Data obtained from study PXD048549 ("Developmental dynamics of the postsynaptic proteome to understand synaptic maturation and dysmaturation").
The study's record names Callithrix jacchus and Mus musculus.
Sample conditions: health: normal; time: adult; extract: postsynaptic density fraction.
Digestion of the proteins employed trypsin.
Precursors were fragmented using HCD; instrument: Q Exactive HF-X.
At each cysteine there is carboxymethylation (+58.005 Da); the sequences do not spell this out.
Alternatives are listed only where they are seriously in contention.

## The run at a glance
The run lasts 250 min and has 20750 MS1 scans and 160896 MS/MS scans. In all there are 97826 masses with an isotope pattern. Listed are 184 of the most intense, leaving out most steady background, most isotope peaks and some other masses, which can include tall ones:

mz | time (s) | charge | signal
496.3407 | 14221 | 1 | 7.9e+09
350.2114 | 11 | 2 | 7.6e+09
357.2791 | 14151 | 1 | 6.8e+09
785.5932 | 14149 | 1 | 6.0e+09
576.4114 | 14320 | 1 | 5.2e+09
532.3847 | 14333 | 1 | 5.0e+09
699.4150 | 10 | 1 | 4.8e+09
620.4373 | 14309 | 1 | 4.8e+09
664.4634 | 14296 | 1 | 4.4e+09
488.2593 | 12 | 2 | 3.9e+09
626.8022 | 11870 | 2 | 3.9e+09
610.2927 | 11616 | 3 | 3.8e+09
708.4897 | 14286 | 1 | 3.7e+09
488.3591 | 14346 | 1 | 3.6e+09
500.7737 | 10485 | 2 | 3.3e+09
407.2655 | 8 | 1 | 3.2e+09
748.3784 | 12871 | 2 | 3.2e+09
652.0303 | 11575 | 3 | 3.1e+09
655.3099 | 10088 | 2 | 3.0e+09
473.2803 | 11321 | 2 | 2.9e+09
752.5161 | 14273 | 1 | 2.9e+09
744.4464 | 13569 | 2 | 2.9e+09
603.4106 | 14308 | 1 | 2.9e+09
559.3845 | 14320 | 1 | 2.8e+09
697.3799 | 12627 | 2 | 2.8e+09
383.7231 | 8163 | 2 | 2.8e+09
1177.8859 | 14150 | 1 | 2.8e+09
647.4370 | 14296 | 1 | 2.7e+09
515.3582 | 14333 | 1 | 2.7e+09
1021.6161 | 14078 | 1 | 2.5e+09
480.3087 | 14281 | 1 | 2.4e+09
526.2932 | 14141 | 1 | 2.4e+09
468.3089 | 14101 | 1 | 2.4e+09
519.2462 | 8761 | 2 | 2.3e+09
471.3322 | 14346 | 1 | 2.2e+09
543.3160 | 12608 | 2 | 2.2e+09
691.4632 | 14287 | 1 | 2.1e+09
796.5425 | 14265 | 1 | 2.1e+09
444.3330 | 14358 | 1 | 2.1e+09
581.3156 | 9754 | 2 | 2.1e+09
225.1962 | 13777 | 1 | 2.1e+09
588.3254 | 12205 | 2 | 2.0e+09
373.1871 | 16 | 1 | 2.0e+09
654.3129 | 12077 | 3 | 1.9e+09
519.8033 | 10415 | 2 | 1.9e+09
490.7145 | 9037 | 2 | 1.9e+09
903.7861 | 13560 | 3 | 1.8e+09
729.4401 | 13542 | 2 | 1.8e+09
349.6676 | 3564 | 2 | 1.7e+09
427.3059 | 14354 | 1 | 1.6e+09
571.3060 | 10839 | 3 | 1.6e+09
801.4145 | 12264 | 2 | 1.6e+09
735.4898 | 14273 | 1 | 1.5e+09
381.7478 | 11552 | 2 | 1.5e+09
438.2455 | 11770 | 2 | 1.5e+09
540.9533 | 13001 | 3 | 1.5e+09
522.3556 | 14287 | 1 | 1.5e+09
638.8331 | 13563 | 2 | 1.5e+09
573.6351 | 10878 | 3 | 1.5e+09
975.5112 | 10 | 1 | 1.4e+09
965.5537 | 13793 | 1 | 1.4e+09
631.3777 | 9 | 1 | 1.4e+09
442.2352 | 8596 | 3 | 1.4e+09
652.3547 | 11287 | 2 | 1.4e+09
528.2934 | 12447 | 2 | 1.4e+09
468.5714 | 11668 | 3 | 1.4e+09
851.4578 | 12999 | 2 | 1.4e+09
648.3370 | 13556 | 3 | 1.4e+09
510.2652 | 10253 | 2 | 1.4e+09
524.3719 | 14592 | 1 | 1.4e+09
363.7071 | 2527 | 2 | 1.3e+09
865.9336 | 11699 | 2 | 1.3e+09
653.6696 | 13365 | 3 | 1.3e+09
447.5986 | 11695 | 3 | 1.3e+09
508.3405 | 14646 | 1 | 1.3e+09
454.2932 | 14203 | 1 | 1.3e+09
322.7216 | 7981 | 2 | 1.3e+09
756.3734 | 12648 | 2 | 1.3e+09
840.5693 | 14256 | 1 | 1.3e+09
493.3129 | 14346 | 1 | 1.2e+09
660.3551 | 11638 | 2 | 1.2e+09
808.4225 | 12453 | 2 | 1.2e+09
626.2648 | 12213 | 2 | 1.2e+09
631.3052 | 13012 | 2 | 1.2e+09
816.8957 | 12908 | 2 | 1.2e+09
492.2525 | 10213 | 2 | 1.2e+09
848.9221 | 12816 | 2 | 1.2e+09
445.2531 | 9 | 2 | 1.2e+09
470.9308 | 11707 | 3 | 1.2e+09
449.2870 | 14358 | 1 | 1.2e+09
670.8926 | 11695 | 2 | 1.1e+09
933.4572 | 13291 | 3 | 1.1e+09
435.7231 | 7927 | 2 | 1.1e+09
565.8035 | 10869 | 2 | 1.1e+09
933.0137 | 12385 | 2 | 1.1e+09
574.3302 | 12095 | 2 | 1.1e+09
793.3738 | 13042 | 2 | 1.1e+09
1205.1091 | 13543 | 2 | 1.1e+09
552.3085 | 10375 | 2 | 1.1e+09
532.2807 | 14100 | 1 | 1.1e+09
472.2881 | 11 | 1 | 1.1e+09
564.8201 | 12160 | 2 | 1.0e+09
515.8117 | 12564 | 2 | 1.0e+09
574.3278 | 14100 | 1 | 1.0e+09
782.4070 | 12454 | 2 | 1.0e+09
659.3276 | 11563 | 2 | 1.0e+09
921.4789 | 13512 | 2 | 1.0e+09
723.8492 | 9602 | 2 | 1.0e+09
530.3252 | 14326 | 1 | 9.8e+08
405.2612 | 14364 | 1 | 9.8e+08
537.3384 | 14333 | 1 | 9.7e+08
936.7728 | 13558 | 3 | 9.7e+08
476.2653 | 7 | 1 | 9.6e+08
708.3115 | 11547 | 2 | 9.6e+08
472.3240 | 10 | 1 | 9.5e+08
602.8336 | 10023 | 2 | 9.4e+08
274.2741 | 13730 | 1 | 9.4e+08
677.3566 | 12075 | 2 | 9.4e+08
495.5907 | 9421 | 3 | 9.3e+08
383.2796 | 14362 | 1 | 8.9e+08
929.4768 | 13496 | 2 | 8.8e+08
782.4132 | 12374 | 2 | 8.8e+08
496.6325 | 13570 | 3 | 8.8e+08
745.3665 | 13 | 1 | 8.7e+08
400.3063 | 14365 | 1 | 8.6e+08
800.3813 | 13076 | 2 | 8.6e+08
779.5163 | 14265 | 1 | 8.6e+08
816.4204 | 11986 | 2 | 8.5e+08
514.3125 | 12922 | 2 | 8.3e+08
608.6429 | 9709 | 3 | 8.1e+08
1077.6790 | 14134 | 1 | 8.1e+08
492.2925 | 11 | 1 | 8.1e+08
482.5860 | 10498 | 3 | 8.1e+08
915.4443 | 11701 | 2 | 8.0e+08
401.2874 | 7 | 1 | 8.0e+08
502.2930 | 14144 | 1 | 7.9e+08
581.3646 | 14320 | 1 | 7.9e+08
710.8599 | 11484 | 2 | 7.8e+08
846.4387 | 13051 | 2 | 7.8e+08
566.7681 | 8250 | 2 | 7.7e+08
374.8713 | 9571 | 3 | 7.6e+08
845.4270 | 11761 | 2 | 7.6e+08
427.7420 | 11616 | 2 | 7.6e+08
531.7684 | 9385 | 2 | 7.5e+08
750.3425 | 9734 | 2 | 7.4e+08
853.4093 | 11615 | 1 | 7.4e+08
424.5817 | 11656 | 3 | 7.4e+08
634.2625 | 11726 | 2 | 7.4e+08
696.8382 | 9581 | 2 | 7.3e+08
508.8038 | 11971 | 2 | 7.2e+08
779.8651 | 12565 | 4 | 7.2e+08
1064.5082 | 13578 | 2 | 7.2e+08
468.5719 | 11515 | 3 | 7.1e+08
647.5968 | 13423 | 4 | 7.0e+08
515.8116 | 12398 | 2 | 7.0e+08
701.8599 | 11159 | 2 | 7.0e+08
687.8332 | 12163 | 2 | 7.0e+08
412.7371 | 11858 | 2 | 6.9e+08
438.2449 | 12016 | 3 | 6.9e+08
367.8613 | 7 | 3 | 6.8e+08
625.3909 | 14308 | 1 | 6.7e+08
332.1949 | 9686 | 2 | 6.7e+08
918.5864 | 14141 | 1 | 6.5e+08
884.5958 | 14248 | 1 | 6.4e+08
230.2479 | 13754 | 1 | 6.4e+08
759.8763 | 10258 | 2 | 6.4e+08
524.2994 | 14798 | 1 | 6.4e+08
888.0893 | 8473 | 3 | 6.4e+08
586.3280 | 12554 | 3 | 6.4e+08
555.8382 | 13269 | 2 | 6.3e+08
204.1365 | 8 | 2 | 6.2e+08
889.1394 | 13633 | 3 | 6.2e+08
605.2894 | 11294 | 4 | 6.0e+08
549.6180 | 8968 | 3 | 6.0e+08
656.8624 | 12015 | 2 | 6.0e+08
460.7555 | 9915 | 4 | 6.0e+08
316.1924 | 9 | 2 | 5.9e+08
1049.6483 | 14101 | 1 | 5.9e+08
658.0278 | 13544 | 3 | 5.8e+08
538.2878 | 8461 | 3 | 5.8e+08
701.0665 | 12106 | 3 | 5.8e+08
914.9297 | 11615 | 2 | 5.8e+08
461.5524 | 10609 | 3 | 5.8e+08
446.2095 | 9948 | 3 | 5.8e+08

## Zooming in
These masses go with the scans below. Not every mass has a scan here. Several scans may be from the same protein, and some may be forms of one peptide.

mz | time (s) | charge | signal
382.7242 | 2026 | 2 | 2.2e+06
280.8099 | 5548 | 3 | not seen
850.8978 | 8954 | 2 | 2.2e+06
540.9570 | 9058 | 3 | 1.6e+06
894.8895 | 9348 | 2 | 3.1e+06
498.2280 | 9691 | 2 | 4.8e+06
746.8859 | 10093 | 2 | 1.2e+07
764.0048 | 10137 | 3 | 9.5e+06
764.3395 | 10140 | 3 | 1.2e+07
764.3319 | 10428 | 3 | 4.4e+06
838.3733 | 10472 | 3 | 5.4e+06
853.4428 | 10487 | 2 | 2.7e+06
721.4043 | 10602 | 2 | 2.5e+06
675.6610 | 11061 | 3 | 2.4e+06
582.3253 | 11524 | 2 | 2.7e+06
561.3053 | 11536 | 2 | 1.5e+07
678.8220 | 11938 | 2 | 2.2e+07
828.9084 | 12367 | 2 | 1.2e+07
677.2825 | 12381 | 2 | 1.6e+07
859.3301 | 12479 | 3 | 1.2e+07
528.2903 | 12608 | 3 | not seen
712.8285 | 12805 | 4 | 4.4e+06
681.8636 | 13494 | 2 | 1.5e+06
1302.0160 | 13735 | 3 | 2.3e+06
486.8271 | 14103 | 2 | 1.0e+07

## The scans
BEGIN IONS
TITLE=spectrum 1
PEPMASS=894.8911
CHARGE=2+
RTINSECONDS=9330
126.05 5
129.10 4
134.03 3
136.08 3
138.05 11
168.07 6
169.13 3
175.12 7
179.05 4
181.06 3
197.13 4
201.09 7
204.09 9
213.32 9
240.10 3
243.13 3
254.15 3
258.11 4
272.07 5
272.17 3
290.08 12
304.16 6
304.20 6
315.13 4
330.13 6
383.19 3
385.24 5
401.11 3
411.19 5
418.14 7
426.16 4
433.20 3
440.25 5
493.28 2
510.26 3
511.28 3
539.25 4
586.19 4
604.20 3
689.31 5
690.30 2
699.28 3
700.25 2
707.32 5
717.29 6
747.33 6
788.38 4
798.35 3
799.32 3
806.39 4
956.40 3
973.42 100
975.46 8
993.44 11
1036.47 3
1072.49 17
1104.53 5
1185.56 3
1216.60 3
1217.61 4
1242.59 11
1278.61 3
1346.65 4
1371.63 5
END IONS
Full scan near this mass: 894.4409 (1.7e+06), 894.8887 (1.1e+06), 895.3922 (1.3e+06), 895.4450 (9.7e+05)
Matched peaks: 175.12 y1 +R, 304.16 y2 +E, 433.20 y3 +E, 690.30 y6 +GAE, 747.33 y7 +G, 973.42 y9 +PE, 1072.49 y10 +V, 1185.56 y11 +L, 1242.59 y12 +G, 1371.63 y13 +E, 290.08 b2 +CQ, 418.14 b3 +Q, 604.20 b5 +EG, 717.29 b6 +L, 956.40 y9-NH3, 272.07 b2-H2O, 401.11 b3-NH3, 586.19 b5-H2O, 699.28 b6-H2O, 700.25 b6-NH3, 798.35 b7-H2O, 799.32 b7-NH3, 134.03 a1, 169.13 int. VP-CO, 197.13 int. VP, 201.09 int. AE, 240.10 int. QE-H2O, 258.11 int. QE, 315.13 int. QEG, 330.13 int. AEE, 383.19 int. VPEG
Proposed peptide: CQQEGLVPEGGAEEER
P(correct): 0.99
Source protein: F-box protein 2 (FBXO2, A0A8I3WAY8)

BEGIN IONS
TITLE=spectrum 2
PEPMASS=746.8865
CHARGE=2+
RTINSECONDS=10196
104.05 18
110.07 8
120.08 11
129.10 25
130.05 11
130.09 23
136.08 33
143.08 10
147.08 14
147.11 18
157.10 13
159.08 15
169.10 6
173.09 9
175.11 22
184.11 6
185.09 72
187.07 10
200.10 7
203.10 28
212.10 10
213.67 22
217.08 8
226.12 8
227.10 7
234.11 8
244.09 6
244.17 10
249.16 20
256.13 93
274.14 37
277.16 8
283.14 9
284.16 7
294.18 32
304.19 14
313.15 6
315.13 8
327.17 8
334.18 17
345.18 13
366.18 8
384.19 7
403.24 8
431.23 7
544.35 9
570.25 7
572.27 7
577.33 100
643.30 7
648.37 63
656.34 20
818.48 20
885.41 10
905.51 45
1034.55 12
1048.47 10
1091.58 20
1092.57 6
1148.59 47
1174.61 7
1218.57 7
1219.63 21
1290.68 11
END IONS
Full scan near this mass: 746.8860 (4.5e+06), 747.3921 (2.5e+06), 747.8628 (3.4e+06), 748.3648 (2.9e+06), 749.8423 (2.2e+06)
Matched peaks: 147.11 y1 +K, 294.18 y2 +F, 577.33 y5 +PSV, 648.37 y6 +A, 818.48 y8 +AV, 905.51 y9 +S, 1034.55 y10 +E, 1091.58 y11 +G, 1148.59 y12 +G, 1219.63 y13 +A, 1290.68 y14 +A, 203.10 b2 +TT, 274.14 b3 +A, 345.18 b4 +A, 129.10 y1-H2O, 130.09 y1-NH3, 277.16 y2-NH3, 185.09 b2-H2O, 256.13 b3-H2O, 327.17 b4-H2O, 384.19 b5-H2O, 570.25 b7-H2O, 175.11 a2, 143.08 int. AA, 159.08 int. SA, 169.10 int. AP, 173.09 int. TA, 187.07 int. GE, 200.10 int. AAG, 217.08 int. ES, 244.09 int. GGE, 284.16 int. PSV, 315.13 int. AGGE, 431.23 int. PSVF, 120.08 F immonium
Proposed peptide: TTAAGGESAVAPSVFK
P(correct): 0.99
Source protein: Microtubule-associated protein (MAP2, U3CWC0)
Probable second peptide in the scan: YLGLYNDPNSNPK, charge 2, m/z 747.87; its peaks: 244.17 y2, 334.18 b3, 656.34 y6, 885.41 y8, 1048.47 y9, 1218.57 y11

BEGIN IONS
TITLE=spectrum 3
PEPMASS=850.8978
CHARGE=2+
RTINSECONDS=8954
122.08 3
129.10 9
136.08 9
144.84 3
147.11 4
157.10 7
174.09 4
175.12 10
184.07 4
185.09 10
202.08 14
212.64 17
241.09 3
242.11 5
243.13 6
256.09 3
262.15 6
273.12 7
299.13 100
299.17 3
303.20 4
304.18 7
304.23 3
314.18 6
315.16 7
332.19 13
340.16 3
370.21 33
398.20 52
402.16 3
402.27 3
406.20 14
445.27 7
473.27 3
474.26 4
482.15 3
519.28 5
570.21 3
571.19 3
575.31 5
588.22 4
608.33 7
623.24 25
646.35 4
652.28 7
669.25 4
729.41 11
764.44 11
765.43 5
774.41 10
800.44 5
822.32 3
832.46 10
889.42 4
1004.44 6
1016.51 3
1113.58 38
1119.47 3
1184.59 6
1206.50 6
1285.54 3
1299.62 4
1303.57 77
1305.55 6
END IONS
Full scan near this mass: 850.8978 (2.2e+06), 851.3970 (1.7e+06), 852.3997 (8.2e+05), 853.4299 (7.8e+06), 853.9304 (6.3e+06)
Matched peaks: nothing assigned
Proposed peptide: not identified

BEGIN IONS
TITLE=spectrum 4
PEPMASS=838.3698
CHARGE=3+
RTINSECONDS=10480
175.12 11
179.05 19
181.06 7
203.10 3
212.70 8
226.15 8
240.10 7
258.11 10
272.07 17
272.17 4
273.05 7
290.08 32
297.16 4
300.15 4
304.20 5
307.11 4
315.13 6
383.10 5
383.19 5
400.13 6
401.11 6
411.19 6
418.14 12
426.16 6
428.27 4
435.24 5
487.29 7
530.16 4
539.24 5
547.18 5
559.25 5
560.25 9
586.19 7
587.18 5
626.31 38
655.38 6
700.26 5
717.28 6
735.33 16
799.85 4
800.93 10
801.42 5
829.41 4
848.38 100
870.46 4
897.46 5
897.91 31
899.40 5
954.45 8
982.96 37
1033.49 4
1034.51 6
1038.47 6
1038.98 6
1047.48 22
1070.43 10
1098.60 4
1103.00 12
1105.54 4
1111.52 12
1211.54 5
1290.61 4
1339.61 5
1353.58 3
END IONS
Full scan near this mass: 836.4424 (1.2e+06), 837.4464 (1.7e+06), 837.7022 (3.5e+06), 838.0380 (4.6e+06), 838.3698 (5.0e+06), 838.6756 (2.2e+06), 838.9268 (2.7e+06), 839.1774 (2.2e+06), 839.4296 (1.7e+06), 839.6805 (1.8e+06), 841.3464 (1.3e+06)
Matched peaks: 175.12 y1 +R, 626.31 y4 +HWQ, 735.33 y12++, 799.85 y13++ +E, 848.38 y14++ +P, 897.91 y15++ +V, 954.45 y16++ +L, 982.96 y17++ +G, 1047.48 y18++ +E, 1111.52 y19++ +Q, 290.08 b2 +CQ, 418.14 b3 +Q, 547.18 b4 +E, 717.28 b6 +GL, 1038.47 y18-H2O++, 1038.98 y18-NH3++, 1103.00 y19-NH3++, 272.07 b2-H2O, 273.05 b2-NH3, 400.13 b3-H2O, 401.11 b3-NH3, 530.16 b4-NH3, 586.19 b5-H2O, 587.18 b5-NH3, 700.26 b6-NH3, 240.10 int. QE-H2O, 258.11 int. QE, 300.15 int. EGL, 315.13 int. QEG, 383.19 int. VPEG
Proposed peptide: CQQEGLVPEGGAEEERDHWQR selected as M+2
P(correct): 0.99
Source protein: F-box protein 2 (FBXO2, A0A8I3WAY8)

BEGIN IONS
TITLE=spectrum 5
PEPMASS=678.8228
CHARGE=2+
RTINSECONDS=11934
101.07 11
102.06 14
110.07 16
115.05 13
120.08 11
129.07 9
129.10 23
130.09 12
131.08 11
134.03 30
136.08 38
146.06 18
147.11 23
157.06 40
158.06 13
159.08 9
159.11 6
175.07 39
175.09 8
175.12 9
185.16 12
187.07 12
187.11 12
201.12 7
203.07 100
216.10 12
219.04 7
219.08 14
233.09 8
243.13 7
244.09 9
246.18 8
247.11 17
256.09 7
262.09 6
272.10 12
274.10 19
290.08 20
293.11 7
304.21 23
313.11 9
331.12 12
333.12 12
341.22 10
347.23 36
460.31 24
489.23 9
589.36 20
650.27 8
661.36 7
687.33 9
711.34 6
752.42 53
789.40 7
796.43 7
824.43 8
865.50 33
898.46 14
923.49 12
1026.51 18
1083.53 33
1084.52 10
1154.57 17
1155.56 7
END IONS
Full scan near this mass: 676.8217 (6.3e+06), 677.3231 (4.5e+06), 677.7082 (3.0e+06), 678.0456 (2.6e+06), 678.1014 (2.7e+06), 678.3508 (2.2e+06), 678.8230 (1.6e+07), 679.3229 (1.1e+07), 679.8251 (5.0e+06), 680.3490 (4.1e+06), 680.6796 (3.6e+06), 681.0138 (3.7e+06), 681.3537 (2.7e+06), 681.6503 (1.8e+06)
Matched peaks: 147.11 y1 +K, 246.18 y2 +V, 347.23 y3 +T, 460.31 y4 +L, 589.36 y5 +E, 752.42 y6 +Y, 865.50 y7 +L, 1026.51 y8 +C, 1083.53 y9 +G, 1154.57 y10 +A, 203.07 b2 +SD, 274.10 b3 +A, 331.12 b4 +G, 129.10 y1-H2O, 130.09 y1-NH3, 256.09 b3-H2O, 313.11 b4-H2O, 175.07 a2, 101.07 int. AG-CO, 129.07 int. AG, 159.08 int. DA-CO, 187.07 int. DA, 201.12 int. TV, 219.04 int. GC, 243.13 int. EL, 244.09 int. DAG, 290.08 int. AGC, 293.11 int. YE, 102.06 E immonium, 136.08 Y immonium
Proposed peptide: SDAGCLYELTVK
P(correct): 0.99
Source protein: F-box protein 2 (FBXO2, A0A8I3WAY8)

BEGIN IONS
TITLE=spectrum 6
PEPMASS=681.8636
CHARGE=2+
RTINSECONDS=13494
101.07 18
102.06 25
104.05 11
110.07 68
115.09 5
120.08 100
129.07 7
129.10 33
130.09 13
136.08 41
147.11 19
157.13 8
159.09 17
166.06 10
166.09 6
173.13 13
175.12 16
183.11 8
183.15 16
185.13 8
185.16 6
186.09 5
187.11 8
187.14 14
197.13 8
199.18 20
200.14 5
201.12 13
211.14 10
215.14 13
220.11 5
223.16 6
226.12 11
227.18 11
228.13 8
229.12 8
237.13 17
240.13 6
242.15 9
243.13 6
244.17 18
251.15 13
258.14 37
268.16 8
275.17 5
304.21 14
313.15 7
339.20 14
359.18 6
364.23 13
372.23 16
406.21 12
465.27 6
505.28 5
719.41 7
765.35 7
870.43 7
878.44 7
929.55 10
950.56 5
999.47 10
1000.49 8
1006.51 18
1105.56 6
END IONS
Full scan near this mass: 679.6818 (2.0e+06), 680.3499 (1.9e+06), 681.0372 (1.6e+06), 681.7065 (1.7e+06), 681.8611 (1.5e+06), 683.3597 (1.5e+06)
Matched peaks: 147.11 y1 +K, 275.17 y2 +Q, 406.21 y3 +M, 505.28 y4 +V, 878.44 y7 +LME, 1006.51 y9 +GA, 1105.56 y10 +V, 258.14 b3 +SGI, 129.10 y1-H2O, 130.09 y1-NH3, 240.13 b3-H2O, 339.20 b4-H2O, 101.07 Q immonium, 102.06 E immonium, 104.05 M immonium
Proposed peptide: SGIVGALMEVMQK
P(correct): 0.99
Source protein: Actin nucleation-promoting factor WASL (Wasl, Q91YD9, Mus musculus)

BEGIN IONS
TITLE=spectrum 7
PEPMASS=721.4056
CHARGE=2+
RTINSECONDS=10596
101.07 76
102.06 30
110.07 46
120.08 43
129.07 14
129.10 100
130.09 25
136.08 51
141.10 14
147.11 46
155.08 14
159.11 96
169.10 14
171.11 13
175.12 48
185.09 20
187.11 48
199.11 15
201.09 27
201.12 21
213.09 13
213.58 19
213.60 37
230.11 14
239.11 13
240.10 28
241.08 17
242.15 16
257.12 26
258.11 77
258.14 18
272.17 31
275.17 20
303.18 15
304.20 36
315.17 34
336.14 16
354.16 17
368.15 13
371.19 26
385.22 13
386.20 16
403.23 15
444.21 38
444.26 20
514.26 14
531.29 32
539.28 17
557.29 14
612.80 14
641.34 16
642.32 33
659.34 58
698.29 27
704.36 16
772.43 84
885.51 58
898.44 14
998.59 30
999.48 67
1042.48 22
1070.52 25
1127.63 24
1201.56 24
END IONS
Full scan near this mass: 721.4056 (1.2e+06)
Matched peaks: 147.11 y1 +K, 275.17 y2 +Q, 403.23 y3 +Q, 531.29 y4 +Q, 659.34 y5 +Q, 772.43 y6 +I, 885.51 y7 +L, 998.59 y8 +L, 1127.63 y9 +E, 187.11 b2 +SV, 315.17 b3 +Q, 444.21 b4 +E, 557.29 b5 +L, 129.10 y1-H2O, 130.09 y1-NH3, 258.14 y2-NH3, 385.22 y3-H2O, 386.20 y3-NH3, 514.26 y4-NH3, 642.32 y5-NH3, 169.10 b2-H2O, 539.28 b5-H2O, 159.11 a2, 371.19 int. QEL, 101.07 Q immonium, 102.06 E immonium
Proposed peptide: SVQELLIQQQQK
P(correct): 0.99
Source protein: Peroxisomal membrane protein PEX14 (PEX14, U3C3M4)

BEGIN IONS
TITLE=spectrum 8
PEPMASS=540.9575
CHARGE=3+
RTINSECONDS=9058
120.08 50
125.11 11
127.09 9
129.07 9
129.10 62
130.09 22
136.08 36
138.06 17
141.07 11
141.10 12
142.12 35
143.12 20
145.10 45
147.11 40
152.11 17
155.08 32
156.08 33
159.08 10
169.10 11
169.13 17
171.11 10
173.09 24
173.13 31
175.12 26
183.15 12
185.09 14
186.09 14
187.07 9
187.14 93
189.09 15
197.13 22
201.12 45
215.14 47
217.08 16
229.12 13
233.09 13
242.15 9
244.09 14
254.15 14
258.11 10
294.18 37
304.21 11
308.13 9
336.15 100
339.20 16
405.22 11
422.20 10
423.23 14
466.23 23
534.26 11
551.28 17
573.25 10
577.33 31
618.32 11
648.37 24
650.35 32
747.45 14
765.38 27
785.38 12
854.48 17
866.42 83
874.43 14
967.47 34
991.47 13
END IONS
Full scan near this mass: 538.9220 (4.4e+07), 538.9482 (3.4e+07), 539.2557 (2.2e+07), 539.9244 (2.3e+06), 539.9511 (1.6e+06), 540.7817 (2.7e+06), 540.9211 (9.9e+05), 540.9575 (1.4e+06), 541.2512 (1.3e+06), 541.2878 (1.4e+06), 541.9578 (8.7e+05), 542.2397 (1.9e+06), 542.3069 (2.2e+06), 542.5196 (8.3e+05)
Against scan 2, this peptide measures about 128.09 Da heavier. Recurring here: scan 2's y1, y2, y5 and y6.
Matched peaks: 147.11 y1 +K, 294.18 y2 +F, 197.13 y3++ +V, 577.33 y5 +PS, 648.37 y6 +A, 747.45 y7 +V, 874.43 b10, 129.10 y1-H2O, 130.09 y1-NH3, 785.38 b9-H2O, 120.08 F immonium
Proposed peptide: KTTAAGGESAVAPSVFK
P(correct): 0.90
Source protein: Microtubule-associated protein (MAP2, U3CWC0)
Probable second peptide in the scan: LTTDVQEFK, charge 2, m/z 540.78; its peaks: 215.14 b2, 423.23 y3, 551.28 y4, 650.35 y5, 765.38 y6, 866.42 y7, 967.47 y8

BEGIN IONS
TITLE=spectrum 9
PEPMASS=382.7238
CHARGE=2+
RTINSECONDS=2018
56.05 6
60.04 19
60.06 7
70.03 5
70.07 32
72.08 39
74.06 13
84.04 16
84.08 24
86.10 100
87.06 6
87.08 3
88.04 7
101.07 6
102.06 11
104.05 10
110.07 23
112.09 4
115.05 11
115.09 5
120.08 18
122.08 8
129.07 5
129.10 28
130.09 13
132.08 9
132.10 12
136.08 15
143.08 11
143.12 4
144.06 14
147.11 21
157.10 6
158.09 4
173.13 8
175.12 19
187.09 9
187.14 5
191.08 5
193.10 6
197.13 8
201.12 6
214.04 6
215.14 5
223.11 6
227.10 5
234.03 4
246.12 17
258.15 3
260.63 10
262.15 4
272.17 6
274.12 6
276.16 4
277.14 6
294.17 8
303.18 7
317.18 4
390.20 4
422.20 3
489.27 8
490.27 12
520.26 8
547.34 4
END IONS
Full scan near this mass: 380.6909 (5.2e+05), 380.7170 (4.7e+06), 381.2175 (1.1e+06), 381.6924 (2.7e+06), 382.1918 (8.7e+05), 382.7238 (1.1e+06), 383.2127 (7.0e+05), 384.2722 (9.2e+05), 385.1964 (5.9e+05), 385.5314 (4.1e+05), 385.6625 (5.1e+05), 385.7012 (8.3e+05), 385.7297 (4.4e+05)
Matched peaks: nothing assigned
Proposed peptide: not identified

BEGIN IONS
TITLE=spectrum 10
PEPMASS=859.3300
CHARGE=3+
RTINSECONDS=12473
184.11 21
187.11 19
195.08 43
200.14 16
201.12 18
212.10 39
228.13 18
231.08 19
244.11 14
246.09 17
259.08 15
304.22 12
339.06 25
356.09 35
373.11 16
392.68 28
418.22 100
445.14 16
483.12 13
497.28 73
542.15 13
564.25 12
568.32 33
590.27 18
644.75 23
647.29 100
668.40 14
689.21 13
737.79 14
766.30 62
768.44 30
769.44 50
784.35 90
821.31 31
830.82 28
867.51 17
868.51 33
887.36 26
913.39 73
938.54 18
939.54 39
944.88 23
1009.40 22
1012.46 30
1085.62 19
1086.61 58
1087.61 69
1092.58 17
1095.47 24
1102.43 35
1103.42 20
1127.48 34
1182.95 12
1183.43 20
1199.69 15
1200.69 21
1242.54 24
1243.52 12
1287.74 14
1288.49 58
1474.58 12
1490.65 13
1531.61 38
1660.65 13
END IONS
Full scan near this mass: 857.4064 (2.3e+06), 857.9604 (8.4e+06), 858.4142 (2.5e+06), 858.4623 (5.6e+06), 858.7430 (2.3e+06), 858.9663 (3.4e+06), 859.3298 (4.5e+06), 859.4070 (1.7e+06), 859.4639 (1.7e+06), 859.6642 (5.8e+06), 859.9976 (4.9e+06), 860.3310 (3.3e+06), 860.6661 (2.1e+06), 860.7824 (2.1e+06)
Matched peaks: 418.22 y3 +GWR, 590.27 y5 +GD, 647.29 y6 +G, 784.35 y7 +H, 392.68 y7++, 913.39 y8 +E, 1012.46 y9 +V, 1127.48 y10 +D, 564.25 y10++, 644.75 y11++ +C, 1474.58 y12 +W, 737.79 y12++, 1531.61 y13 +G, 766.30 y13++, 1660.65 y14 +E, 830.82 y14++, 944.88 y16++ +DL, 1009.40 y17++ +E, 1102.43 y19++ +GE, 821.31 y21+++ +PC, 212.10 b2 +NP, 373.11 b3 +C, 1288.49 b11, 195.08 b2-NH3, 356.09 b3-NH3, 542.15 b5-NH3, 184.11 a2, 231.08 int. PC-CO, 259.08 int. PC, 445.14 int. PCGE, 689.21 int. PCGEED
Proposed peptide: NPCGEEDLEGWCDVEHGGDGWR
P(correct): 0.99
Source protein: F-box protein 2 (FBXO2, A0A8I3WAY8)
Probable second peptide in the scan: SSGPTSLFAVTVAPPGAR, charge 2, m/z 857.96; its peaks: 497.28 y5, 568.32 y6, 867.51 y9, 938.54 y10

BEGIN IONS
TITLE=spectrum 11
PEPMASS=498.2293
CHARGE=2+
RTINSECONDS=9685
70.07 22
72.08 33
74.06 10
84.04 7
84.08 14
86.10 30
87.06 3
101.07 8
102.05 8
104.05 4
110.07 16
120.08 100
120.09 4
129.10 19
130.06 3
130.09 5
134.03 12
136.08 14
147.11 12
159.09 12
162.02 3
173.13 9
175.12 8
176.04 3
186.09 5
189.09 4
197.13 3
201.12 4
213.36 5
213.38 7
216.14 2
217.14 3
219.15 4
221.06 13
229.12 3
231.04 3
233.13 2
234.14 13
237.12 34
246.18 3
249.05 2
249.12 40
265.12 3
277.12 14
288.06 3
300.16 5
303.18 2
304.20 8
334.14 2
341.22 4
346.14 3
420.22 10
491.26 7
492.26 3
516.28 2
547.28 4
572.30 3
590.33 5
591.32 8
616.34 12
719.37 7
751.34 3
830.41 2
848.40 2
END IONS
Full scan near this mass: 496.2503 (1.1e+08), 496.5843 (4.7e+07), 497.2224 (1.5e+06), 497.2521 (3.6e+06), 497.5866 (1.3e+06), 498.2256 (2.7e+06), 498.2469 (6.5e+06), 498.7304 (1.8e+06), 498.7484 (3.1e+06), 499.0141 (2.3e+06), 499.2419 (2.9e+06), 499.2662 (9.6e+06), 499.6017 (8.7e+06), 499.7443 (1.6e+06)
Matched peaks: 147.11 y1 +K, 246.18 y2 +V, 591.32 y5 +ACL, 249.05 b2 +CS, 129.10 y1-H2O, 130.09 y1-NH3, 231.04 b2-H2O, 288.06 b3-H2O, 134.03 a1, 221.06 a2, 346.14 int. ACL, 72.08 V immonium, 84.08 K-NH3 immonium, 86.10 L/I immonium
Proposed peptide: CSGVACLVK
P(correct): 0.99
Source protein: Actin nucleation-promoting factor WASL (Wasl, Q91YD9, Mus musculus)

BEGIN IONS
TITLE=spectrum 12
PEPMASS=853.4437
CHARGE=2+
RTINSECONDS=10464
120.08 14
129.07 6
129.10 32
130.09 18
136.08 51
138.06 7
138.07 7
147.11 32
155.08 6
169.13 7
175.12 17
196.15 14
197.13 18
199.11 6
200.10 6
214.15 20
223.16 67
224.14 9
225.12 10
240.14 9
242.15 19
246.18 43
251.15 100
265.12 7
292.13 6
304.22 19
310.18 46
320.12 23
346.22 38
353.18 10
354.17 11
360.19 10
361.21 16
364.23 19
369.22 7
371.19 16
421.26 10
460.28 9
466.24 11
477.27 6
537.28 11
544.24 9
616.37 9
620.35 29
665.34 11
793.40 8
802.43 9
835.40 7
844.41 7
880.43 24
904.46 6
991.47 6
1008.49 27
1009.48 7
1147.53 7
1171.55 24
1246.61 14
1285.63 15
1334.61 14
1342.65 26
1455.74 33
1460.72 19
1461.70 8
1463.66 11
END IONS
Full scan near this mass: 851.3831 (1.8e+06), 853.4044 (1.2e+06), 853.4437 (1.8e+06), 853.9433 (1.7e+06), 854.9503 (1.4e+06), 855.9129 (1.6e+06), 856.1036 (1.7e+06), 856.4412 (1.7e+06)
Matched peaks: 147.11 y1 +K, 246.18 y2 +V, 361.21 y3 +D, 460.28 y4 +V, 616.37 y6 +GV, 802.43 y8 +GE, 466.24 y9++ +E, 1285.63 y12 +PQE, 1342.65 y13 +G, 1455.74 y14 +L, 251.15 b2 +HL, 364.23 b3 +L, 421.26 b4 +G, 904.46 b8, 1147.53 b11 +GEG, 1246.61 b12 +V, 1460.72 b14 +VD, 129.10 y1-H2O, 130.09 y1-NH3, 1171.55 y11-NH3, 346.22 b3-H2O, 223.16 a2, 155.08 int. GP
Proposed peptide: HLLGPQEEGEGVVDVK
P(correct): 0.99
Source protein: Peroxisomal membrane protein PEX14 (PEX14, U3C3M4)

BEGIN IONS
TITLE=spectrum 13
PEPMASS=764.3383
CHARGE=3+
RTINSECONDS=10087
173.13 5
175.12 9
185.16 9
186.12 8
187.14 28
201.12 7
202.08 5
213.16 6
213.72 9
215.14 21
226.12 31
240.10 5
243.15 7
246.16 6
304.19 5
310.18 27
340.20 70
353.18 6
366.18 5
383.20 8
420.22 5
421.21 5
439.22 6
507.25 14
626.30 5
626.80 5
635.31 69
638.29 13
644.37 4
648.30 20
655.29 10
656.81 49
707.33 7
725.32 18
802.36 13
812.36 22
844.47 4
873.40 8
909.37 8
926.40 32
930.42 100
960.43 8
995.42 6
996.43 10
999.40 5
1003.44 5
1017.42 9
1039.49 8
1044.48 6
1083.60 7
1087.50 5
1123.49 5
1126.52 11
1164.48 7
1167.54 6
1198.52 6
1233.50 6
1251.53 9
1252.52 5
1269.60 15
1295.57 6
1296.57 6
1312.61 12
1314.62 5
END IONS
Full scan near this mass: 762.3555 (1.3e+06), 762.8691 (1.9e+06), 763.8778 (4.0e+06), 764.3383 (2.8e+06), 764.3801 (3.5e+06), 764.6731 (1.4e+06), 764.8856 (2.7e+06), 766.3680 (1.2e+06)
Matched peaks: 175.12 y1 +R, 246.16 y2 +A, 420.22 y4 +SS, 507.25 y5 +S, 638.29 y6 +M, 725.32 y7 +S, 812.36 y8 +S, 926.40 y9 +N, 1039.49 y10 +L, 1126.52 y11 +S, 802.36 y15++, 995.42 y18++ +DRD, 1017.42 b10, 1164.48 b11 +F, 1251.53 b12 +S, 707.33 y7-H2O, 909.37 y9-NH3, 226.12 b3-H2O, 999.40 b10-H2O, 1233.50 b12-H2O
Proposed peptide: GVSGDRDENSFSLNSSMSSSAR selected as M+1
P(correct): 0.99
Source protein: Microtubule-associated protein (MAP2, U3CWC0)

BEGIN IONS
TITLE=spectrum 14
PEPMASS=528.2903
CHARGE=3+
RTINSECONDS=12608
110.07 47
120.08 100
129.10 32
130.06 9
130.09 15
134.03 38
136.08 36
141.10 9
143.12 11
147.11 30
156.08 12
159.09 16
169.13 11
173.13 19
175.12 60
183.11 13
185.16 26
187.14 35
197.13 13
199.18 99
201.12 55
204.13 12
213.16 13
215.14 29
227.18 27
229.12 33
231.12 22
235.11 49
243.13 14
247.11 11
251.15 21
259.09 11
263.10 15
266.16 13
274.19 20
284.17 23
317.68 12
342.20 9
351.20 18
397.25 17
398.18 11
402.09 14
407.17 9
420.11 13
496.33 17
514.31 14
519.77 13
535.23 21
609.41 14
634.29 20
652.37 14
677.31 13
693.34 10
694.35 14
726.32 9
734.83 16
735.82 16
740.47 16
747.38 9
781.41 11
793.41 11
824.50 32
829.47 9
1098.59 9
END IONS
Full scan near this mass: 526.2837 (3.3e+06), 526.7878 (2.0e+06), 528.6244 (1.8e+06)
Matched peaks: 147.11 y1 +K, 284.17 y2 +H, 397.25 y3 +L, 496.33 y4 +V, 609.41 y5 +I, 824.50 y7 +SQ, 1098.59 y9 +CI, 227.18 b2 +LI, 129.10 y1-H2O, 130.09 y1-NH3, 266.16 y2-H2O, 199.18 a2, 402.09 int. EEC-H2O, 420.11 int. EEC, 110.07 H immonium
Proposed peptide: LIEECISQIVLHK
P(correct): 0.90

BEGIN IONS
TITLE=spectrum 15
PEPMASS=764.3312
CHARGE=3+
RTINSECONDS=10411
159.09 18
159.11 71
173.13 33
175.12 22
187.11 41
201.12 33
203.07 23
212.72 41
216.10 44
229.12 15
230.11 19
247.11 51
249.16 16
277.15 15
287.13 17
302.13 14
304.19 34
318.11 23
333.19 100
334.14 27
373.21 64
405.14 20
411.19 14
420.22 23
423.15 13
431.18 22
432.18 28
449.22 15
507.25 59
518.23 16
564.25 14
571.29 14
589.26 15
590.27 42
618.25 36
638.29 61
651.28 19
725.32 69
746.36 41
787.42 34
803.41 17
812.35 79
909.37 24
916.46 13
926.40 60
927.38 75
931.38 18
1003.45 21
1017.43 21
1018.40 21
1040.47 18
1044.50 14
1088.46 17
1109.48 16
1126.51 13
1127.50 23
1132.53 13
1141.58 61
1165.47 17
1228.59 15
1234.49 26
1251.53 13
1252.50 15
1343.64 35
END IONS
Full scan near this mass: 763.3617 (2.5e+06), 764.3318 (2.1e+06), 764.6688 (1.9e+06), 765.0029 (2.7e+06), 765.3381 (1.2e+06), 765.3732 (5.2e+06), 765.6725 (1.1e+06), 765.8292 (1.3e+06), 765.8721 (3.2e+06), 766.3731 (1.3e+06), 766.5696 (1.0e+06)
Matched peaks: 175.12 y1 +R, 333.19 y3 +SA, 420.22 y4 +S, 507.25 y5 +S, 638.29 y6 +M, 725.32 y7 +S, 812.35 y8 +S, 926.40 y9 +N, 1126.51 y11 +SL, 931.38 b9, 1018.40 b10 +S, 1165.47 b11 +F, 1252.50 b12 +S, 909.37 y9-NH3, 1109.48 y11-NH3, 1234.49 b12-H2O, 927.38 b18-H2O++
Proposed peptide: GVSGDRDEN(+0.98)SFSLNSSMSSSAR
P(correct): 0.85
Close rivals: GVSGDRDENSFSLN(+0.98)SSMSSSAR (prob. 0.05)
Source protein: Microtubule-associated protein (MAP2, U3CWC0)

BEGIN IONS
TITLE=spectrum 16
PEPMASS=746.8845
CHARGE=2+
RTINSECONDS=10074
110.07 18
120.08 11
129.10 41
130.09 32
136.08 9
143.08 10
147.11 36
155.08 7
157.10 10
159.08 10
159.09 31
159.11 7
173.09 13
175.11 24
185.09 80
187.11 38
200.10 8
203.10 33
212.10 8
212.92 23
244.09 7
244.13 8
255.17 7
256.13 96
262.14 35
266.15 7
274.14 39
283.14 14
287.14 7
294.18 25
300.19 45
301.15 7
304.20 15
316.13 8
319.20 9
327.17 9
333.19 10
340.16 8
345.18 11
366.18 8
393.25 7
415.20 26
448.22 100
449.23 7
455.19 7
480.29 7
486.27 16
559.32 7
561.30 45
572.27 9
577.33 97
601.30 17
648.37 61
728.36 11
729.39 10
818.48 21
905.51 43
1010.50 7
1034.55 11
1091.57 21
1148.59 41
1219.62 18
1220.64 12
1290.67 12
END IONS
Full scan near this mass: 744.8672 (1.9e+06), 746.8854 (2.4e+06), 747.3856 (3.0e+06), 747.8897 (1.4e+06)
The same precursor as scan 2, but 2 min earlier. Shared peaks include that scan's y6, y8, y9, y10, y11, y12, y13 and y14.
Matched peaks: 147.11 y1 +K, 294.18 y2 +F, 393.25 y3 +V, 480.29 y4 +S, 577.33 y5 +P, 648.37 y6 +A, 818.48 y8 +AV, 905.51 y9 +S, 1034.55 y10 +E, 1091.57 y11 +G, 1148.59 y12 +G, 1219.62 y13 +A, 1290.67 y14 +A, 203.10 b2 +TT, 274.14 b3 +A, 345.18 b4 +A, 129.10 y1-H2O, 130.09 y1-NH3, 559.32 y5-H2O, 185.09 b2-H2O, 256.13 b3-H2O, 327.17 b4-H2O, 175.11 a2, 143.08 int. AA, 155.08 int. TA-H2O, 159.08 int. SA, 159.11 int. SV-CO, 173.09 int. TA, 187.11 int. SV, 200.10 int. AAG, 244.09 int. GGE, 244.13 int. TAA, 301.15 int. TAAG, 120.08 F immonium
Proposed peptide: TTAAGGESAVAPSVFK
P(correct): 0.99
Source protein: Microtubule-associated protein (MAP2, U3CWC0)

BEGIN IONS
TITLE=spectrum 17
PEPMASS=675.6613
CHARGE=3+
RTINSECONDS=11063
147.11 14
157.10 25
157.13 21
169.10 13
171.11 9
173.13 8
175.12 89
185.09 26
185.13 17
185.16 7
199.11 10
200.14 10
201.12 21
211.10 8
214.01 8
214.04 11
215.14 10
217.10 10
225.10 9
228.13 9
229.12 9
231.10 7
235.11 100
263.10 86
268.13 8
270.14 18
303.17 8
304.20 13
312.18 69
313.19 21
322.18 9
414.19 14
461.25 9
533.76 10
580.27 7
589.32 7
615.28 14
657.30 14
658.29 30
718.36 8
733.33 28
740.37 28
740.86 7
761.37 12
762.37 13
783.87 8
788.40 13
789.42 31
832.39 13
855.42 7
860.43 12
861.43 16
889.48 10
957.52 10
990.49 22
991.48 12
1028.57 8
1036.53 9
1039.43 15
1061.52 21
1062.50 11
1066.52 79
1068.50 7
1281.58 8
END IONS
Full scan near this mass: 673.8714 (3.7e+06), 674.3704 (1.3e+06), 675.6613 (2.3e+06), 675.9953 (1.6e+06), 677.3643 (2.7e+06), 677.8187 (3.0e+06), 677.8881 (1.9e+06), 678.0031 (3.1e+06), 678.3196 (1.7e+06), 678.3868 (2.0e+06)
Matched peaks: 175.12 y1 +R, 589.32 y5, 718.36 y6 +E, 855.42 y7 +H, 1066.52 y10 +PGG, 533.76 y10++, 740.37 y14++, 783.87 y15++ +S, 832.39 y16++ +P, 263.10 b2 +DF, 235.11 a2, 414.19 int. PTSQ
Proposed peptide: DFVPSPTSQPGGHESLVDR
P(correct): 0.90
Source protein: Valine--tRNA ligase (VARS1, A0A8I3XC40)

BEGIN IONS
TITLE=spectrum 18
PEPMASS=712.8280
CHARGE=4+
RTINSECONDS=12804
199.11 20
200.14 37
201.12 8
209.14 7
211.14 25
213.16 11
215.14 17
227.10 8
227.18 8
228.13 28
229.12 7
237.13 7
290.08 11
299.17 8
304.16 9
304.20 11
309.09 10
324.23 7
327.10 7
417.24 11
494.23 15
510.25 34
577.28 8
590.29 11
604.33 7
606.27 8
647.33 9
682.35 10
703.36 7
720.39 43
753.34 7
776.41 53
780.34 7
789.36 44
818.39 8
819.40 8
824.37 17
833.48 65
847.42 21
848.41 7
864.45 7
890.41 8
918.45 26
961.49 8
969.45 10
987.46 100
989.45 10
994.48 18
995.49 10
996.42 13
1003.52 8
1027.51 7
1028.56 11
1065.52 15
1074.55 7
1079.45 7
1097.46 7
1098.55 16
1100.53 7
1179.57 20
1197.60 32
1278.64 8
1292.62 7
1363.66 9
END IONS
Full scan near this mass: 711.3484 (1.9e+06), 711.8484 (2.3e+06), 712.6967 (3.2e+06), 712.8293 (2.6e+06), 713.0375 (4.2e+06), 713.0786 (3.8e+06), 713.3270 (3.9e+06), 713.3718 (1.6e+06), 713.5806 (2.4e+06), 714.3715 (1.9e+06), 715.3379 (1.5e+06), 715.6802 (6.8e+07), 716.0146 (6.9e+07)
Matched peaks: 604.33 y5, 847.42 y7 +NE, 918.45 y8 +A, 1065.52 y9 +F, 1179.57 y10 +N, 590.29 y10++, 1292.62 y11 +L, 1363.66 y12 +A, 682.35 y12++, 606.27 b5, 753.34 b6 +F, 824.37 b7 +A, 996.42 b9 +GD, 1097.46 b10 +T, 1079.45 b10-H2O
Proposed peptide: GYFHTFAGDTCQVALNFANEEEAKK
P(correct): 0.99
Source protein: Actin nucleation-promoting factor WASL (Wasl, Q91YD9, Mus musculus)

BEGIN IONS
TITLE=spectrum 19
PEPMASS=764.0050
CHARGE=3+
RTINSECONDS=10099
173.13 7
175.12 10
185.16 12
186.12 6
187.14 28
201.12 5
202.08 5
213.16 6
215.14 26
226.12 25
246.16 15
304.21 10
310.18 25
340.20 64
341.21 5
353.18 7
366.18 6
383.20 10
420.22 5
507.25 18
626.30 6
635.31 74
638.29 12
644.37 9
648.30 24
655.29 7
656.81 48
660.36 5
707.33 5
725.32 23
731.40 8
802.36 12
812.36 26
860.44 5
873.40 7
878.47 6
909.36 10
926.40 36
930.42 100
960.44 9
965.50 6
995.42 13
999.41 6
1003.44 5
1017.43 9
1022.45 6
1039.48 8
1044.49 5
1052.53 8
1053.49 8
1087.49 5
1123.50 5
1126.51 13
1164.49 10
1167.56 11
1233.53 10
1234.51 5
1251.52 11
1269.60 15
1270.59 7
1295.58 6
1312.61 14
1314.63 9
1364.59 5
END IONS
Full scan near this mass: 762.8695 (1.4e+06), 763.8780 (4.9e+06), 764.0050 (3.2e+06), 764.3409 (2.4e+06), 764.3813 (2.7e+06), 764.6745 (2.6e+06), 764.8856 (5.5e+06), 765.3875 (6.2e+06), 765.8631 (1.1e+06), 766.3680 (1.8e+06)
Against scan 15, this peptide measures about 0.98 Da lighter. Shared peaks include that scan's y1, y4, y5, y6, y7, y8, y9 and y11. Shifted by that mass: that scan's b10 to 1017.43, b11 to 1164.49, b12 to 1251.52.
Matched peaks: 175.12 y1 +R, 246.16 y2 +A, 420.22 y4 +SS, 507.25 y5 +S, 638.29 y6 +M, 725.32 y7 +S, 812.36 y8 +S, 926.40 y9 +N, 1039.48 y10 +L, 1126.51 y11 +S, 802.36 y15++, 995.42 y18++ +DRD, 1017.43 b10, 1164.49 b11 +F, 1251.52 b12 +S, 1364.59 b13 +L, 1022.45 y10-NH3, 226.12 b3-H2O, 999.41 b10-H2O, 1234.51 b12-NH3
Proposed peptide: GVSGDRDENSFSLNSSMSSSAR
P(correct): 0.99
Source protein: Microtubule-associated protein (MAP2, U3CWC0)

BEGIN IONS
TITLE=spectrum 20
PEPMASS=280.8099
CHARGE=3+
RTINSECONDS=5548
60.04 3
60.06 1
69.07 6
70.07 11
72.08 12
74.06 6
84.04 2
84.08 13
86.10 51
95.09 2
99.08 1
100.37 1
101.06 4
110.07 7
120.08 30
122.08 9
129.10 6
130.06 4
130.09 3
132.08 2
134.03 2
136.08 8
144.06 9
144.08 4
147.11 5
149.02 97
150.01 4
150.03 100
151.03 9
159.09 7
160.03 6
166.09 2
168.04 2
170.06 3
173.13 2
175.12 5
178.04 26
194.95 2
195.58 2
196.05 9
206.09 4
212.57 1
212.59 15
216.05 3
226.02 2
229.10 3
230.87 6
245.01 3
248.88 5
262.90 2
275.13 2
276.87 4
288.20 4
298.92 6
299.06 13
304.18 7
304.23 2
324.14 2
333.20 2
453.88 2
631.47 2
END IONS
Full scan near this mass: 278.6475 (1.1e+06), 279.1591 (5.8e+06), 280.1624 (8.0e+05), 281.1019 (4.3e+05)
Matched peaks: nothing assigned
Proposed peptide: no peptide assigned

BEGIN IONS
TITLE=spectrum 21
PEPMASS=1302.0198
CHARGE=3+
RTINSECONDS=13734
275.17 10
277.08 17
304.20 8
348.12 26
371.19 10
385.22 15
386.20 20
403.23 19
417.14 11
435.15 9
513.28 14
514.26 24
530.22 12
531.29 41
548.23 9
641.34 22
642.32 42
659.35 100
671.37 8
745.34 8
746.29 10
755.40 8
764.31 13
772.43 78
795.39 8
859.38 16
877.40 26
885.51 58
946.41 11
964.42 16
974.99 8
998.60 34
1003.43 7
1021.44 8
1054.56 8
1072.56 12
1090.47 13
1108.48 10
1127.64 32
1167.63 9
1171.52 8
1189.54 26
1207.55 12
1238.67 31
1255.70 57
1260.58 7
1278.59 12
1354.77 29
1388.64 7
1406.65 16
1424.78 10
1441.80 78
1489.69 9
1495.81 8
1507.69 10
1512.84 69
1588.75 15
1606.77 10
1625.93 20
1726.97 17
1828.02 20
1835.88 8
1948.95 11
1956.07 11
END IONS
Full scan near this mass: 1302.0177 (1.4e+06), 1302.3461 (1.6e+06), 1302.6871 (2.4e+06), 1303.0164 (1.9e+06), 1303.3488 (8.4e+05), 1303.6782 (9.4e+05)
Compared with scan 7, this peptide measures about 2462.24 Da heavier. Shared peaks include scan 7's y2, y3, y4, y5, y6, y7, y8 and y9.
Matched peaks: 275.17 y2 +QK, 403.23 y3 +Q, 531.29 y4 +Q, 659.35 y5 +Q, 772.43 y6 +I, 885.51 y7 +L, 998.60 y8 +L, 1127.64 y9 +E, 1255.70 y10 +Q, 1354.77 y11 +V, 1441.80 y12 +S, 1512.84 y13 +A, 1625.93 y14 +L, 1726.97 y15 +T, 1828.02 y16 +T, 1956.07 y17 +Q, 277.08 b2 +M(+15.99)E, 348.12 b3 +A, 435.15 b4 +S, 548.23 b5 +L, 764.31 b7 +SE, 877.40 b8 +L, 964.42 b9 +S, 1108.48 b11 +GS, 1207.55 b12 +V, 1278.59 b13 +A, 1406.65 b14 +Q, 1507.69 b15 +T, 1606.77 b16 +V, 1835.88 b18 +TQ, 1948.95 b19 +L, 386.20 y3-NH3, 514.26 y4-NH3, 642.32 y5-NH3, 755.40 y6-NH3, 1238.67 y10-NH3, 1424.78 y12-NH3, 1495.81 y13-NH3, 417.14 b4-H2O, 530.22 b5-H2O, 746.29 b7-H2O, 859.38 b8-H2O, 946.41 b9-H2O, 1090.47 b11-H2O, 1189.54 b12-H2O, 1260.58 b13-H2O, 1388.64 b14-H2O, 1489.69 b15-H2O, 1588.75 b16-H2O, 371.19 int. QEL
Proposed peptide: M(+15.99)EASLSELSGSVAQTVTQLQTTLASVQELLIQQQQK
P(correct): 0.90
Source protein: Peroxisomal membrane protein PEX14 (PEX14, U3C3M4)

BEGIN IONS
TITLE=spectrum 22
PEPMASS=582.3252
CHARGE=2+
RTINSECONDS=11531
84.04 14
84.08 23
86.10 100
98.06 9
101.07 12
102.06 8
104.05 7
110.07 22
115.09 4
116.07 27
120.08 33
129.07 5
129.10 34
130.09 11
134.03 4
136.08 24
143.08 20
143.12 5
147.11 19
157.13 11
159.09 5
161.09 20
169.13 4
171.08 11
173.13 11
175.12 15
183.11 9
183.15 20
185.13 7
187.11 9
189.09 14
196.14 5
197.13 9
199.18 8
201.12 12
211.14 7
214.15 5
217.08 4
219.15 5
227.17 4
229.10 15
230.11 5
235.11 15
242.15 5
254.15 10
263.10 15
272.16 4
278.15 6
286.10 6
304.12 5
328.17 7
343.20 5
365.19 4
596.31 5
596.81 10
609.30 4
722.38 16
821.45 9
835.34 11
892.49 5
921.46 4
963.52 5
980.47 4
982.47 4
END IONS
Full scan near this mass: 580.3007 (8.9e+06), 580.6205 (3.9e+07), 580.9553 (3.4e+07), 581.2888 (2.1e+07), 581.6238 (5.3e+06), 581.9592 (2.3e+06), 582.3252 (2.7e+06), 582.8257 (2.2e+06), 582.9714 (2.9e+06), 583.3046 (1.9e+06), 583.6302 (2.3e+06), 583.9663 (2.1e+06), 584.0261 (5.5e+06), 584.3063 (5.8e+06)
Matched peaks: 175.12 y1 +R, 722.38 y6, 821.45 y7 +V, 892.49 y8 +A, 963.52 y9 +A, 201.12 b2 +LS, 272.16 b3 +A, 343.20 b4 +A, 183.11 b2-H2O, 254.15 b3-H2O, 173.13 a2, 230.11 int. SAA, 242.15 int. AAV, 84.04 E-H2O immonium, 86.10 L/I immonium, 102.06 E immonium, 120.08 F immonium
Proposed peptide: LSAAVTEAFVR
P(correct): 0.99
Source protein: Valine--tRNA ligase (VARS1, A0A8I3XC40)

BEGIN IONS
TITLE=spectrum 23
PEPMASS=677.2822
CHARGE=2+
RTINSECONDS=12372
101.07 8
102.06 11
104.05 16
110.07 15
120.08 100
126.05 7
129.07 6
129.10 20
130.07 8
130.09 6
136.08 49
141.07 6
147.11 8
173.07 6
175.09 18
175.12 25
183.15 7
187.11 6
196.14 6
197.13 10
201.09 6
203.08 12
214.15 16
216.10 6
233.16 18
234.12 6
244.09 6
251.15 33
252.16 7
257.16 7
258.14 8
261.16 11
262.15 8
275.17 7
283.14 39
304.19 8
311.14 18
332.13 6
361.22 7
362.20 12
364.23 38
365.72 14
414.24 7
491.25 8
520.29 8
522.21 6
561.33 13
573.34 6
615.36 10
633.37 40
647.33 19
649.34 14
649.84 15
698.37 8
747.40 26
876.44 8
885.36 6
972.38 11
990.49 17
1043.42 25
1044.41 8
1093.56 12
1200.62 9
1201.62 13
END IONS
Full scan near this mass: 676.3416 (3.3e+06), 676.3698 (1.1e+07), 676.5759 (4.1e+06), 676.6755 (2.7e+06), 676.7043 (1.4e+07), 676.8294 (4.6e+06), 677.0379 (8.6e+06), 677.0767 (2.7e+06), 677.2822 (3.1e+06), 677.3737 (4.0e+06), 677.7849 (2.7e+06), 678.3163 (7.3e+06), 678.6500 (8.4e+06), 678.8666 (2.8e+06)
Matched peaks: 175.12 y1 +R, 522.21 y3 +WC, 885.36 y6 +SFE, 972.38 y7 +S, 1043.42 y8 +A, 311.14 b2 +YF, 283.14 a2, 102.06 E immonium, 120.08 F immonium, 136.08 Y immonium
Proposed peptide: YFASSFEWCR
P(correct): 0.99
Source protein: F-box protein 2 (FBXO2, A0A8I3WAY8)
Probable second peptide in the scan: LHLPTAPPPLNEGESLVSR, charge 3, m/z 676.37; its peaks: 251.15 b2, 262.15 y2, 361.22 y3, 364.23 b3, 561.33 y5, 633.37 b6, 747.40 y7, 876.44 y8, 990.49 y9, 1200.62 y11

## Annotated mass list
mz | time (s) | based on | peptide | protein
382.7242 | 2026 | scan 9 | unlabelled | -
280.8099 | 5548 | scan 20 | unlabelled | -
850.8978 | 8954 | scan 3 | unlabelled | -
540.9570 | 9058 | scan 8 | KTTAAGGESAVAPSVFK | MAP2
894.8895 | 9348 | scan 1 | CQQEGLVPEGGAEEER | FBXO2
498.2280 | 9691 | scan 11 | CSGVACLVK | Wasl
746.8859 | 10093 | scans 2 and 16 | TTAAGGESAVAPSVFK | MAP2
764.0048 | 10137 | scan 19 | GVSGDRDENSFSLNSSMSSSAR | MAP2
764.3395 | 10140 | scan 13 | GVSGDRDENSFSLNSSMSSSAR selected as M+1 | MAP2
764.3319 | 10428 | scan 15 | GVSGDRDEN(+0.98)SFSLNSSMSSSAR (site uncertain) | MAP2
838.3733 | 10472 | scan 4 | CQQEGLVPEGGAEEERDHWQR selected as M+2 | FBXO2
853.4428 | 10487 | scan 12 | HLLGPQEEGEGVVDVK | PEX14
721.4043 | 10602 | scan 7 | SVQELLIQQQQK | PEX14
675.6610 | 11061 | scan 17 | DFVPSPTSQPGGHESLVDR | VARS1
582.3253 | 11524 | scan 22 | LSAAVTEAFVR | VARS1
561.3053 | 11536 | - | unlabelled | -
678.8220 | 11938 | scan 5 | SDAGCLYELTVK | FBXO2
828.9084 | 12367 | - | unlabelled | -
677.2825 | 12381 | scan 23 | YFASSFEWCR | FBXO2
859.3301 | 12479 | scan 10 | NPCGEEDLEGWCDVEHGGDGWR | FBXO2
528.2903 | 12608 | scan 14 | LIEECISQIVLHK | -
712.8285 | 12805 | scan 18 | GYFHTFAGDTCQVALNFANEEEAKK | Wasl
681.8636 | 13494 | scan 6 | SGIVGALMEVMQK | Wasl
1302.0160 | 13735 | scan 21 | M(+15.99)EASLSELSGSVAQTVTQLQTTLASVQELLIQQQQK | PEX14
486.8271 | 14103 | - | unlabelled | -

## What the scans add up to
- Scans 1, 4, 5, 10 and 23: 5 peptides of F-box protein 2 (FBXO2, A0A8I3WAY8). These scans cover residues 190-210, 224-245, 266-275 and 309-320 of its 394 residues.
- Scans 2, 8, 13, 15, 16 and 19: 3 peptides of Microtubule-associated protein (MAP2, U3CWC0). These scans cover residues 1508-1524 and 1556-1577 of its 1830 residues.
- Scans 6, 11 and 18: 3 peptides of Actin nucleation-promoting factor WASL (Wasl, Q91YD9, Mus musculus). These scans cover residues 58-66, 102-126 and 461-473 of its 501 residues.
- Scans 7, 12 and 21: 3 peptides of Peroxisomal membrane protein PEX14 (PEX14, U3C3M4). These scans cover residues 148-183 and 291-306 of its 377 residues.
- Scans 17 and 22: 2 peptides of Valine--tRNA ligase (VARS1, A0A8I3XC40). These scans cover residues 469-479 and 985-1003 of its 1282 residues.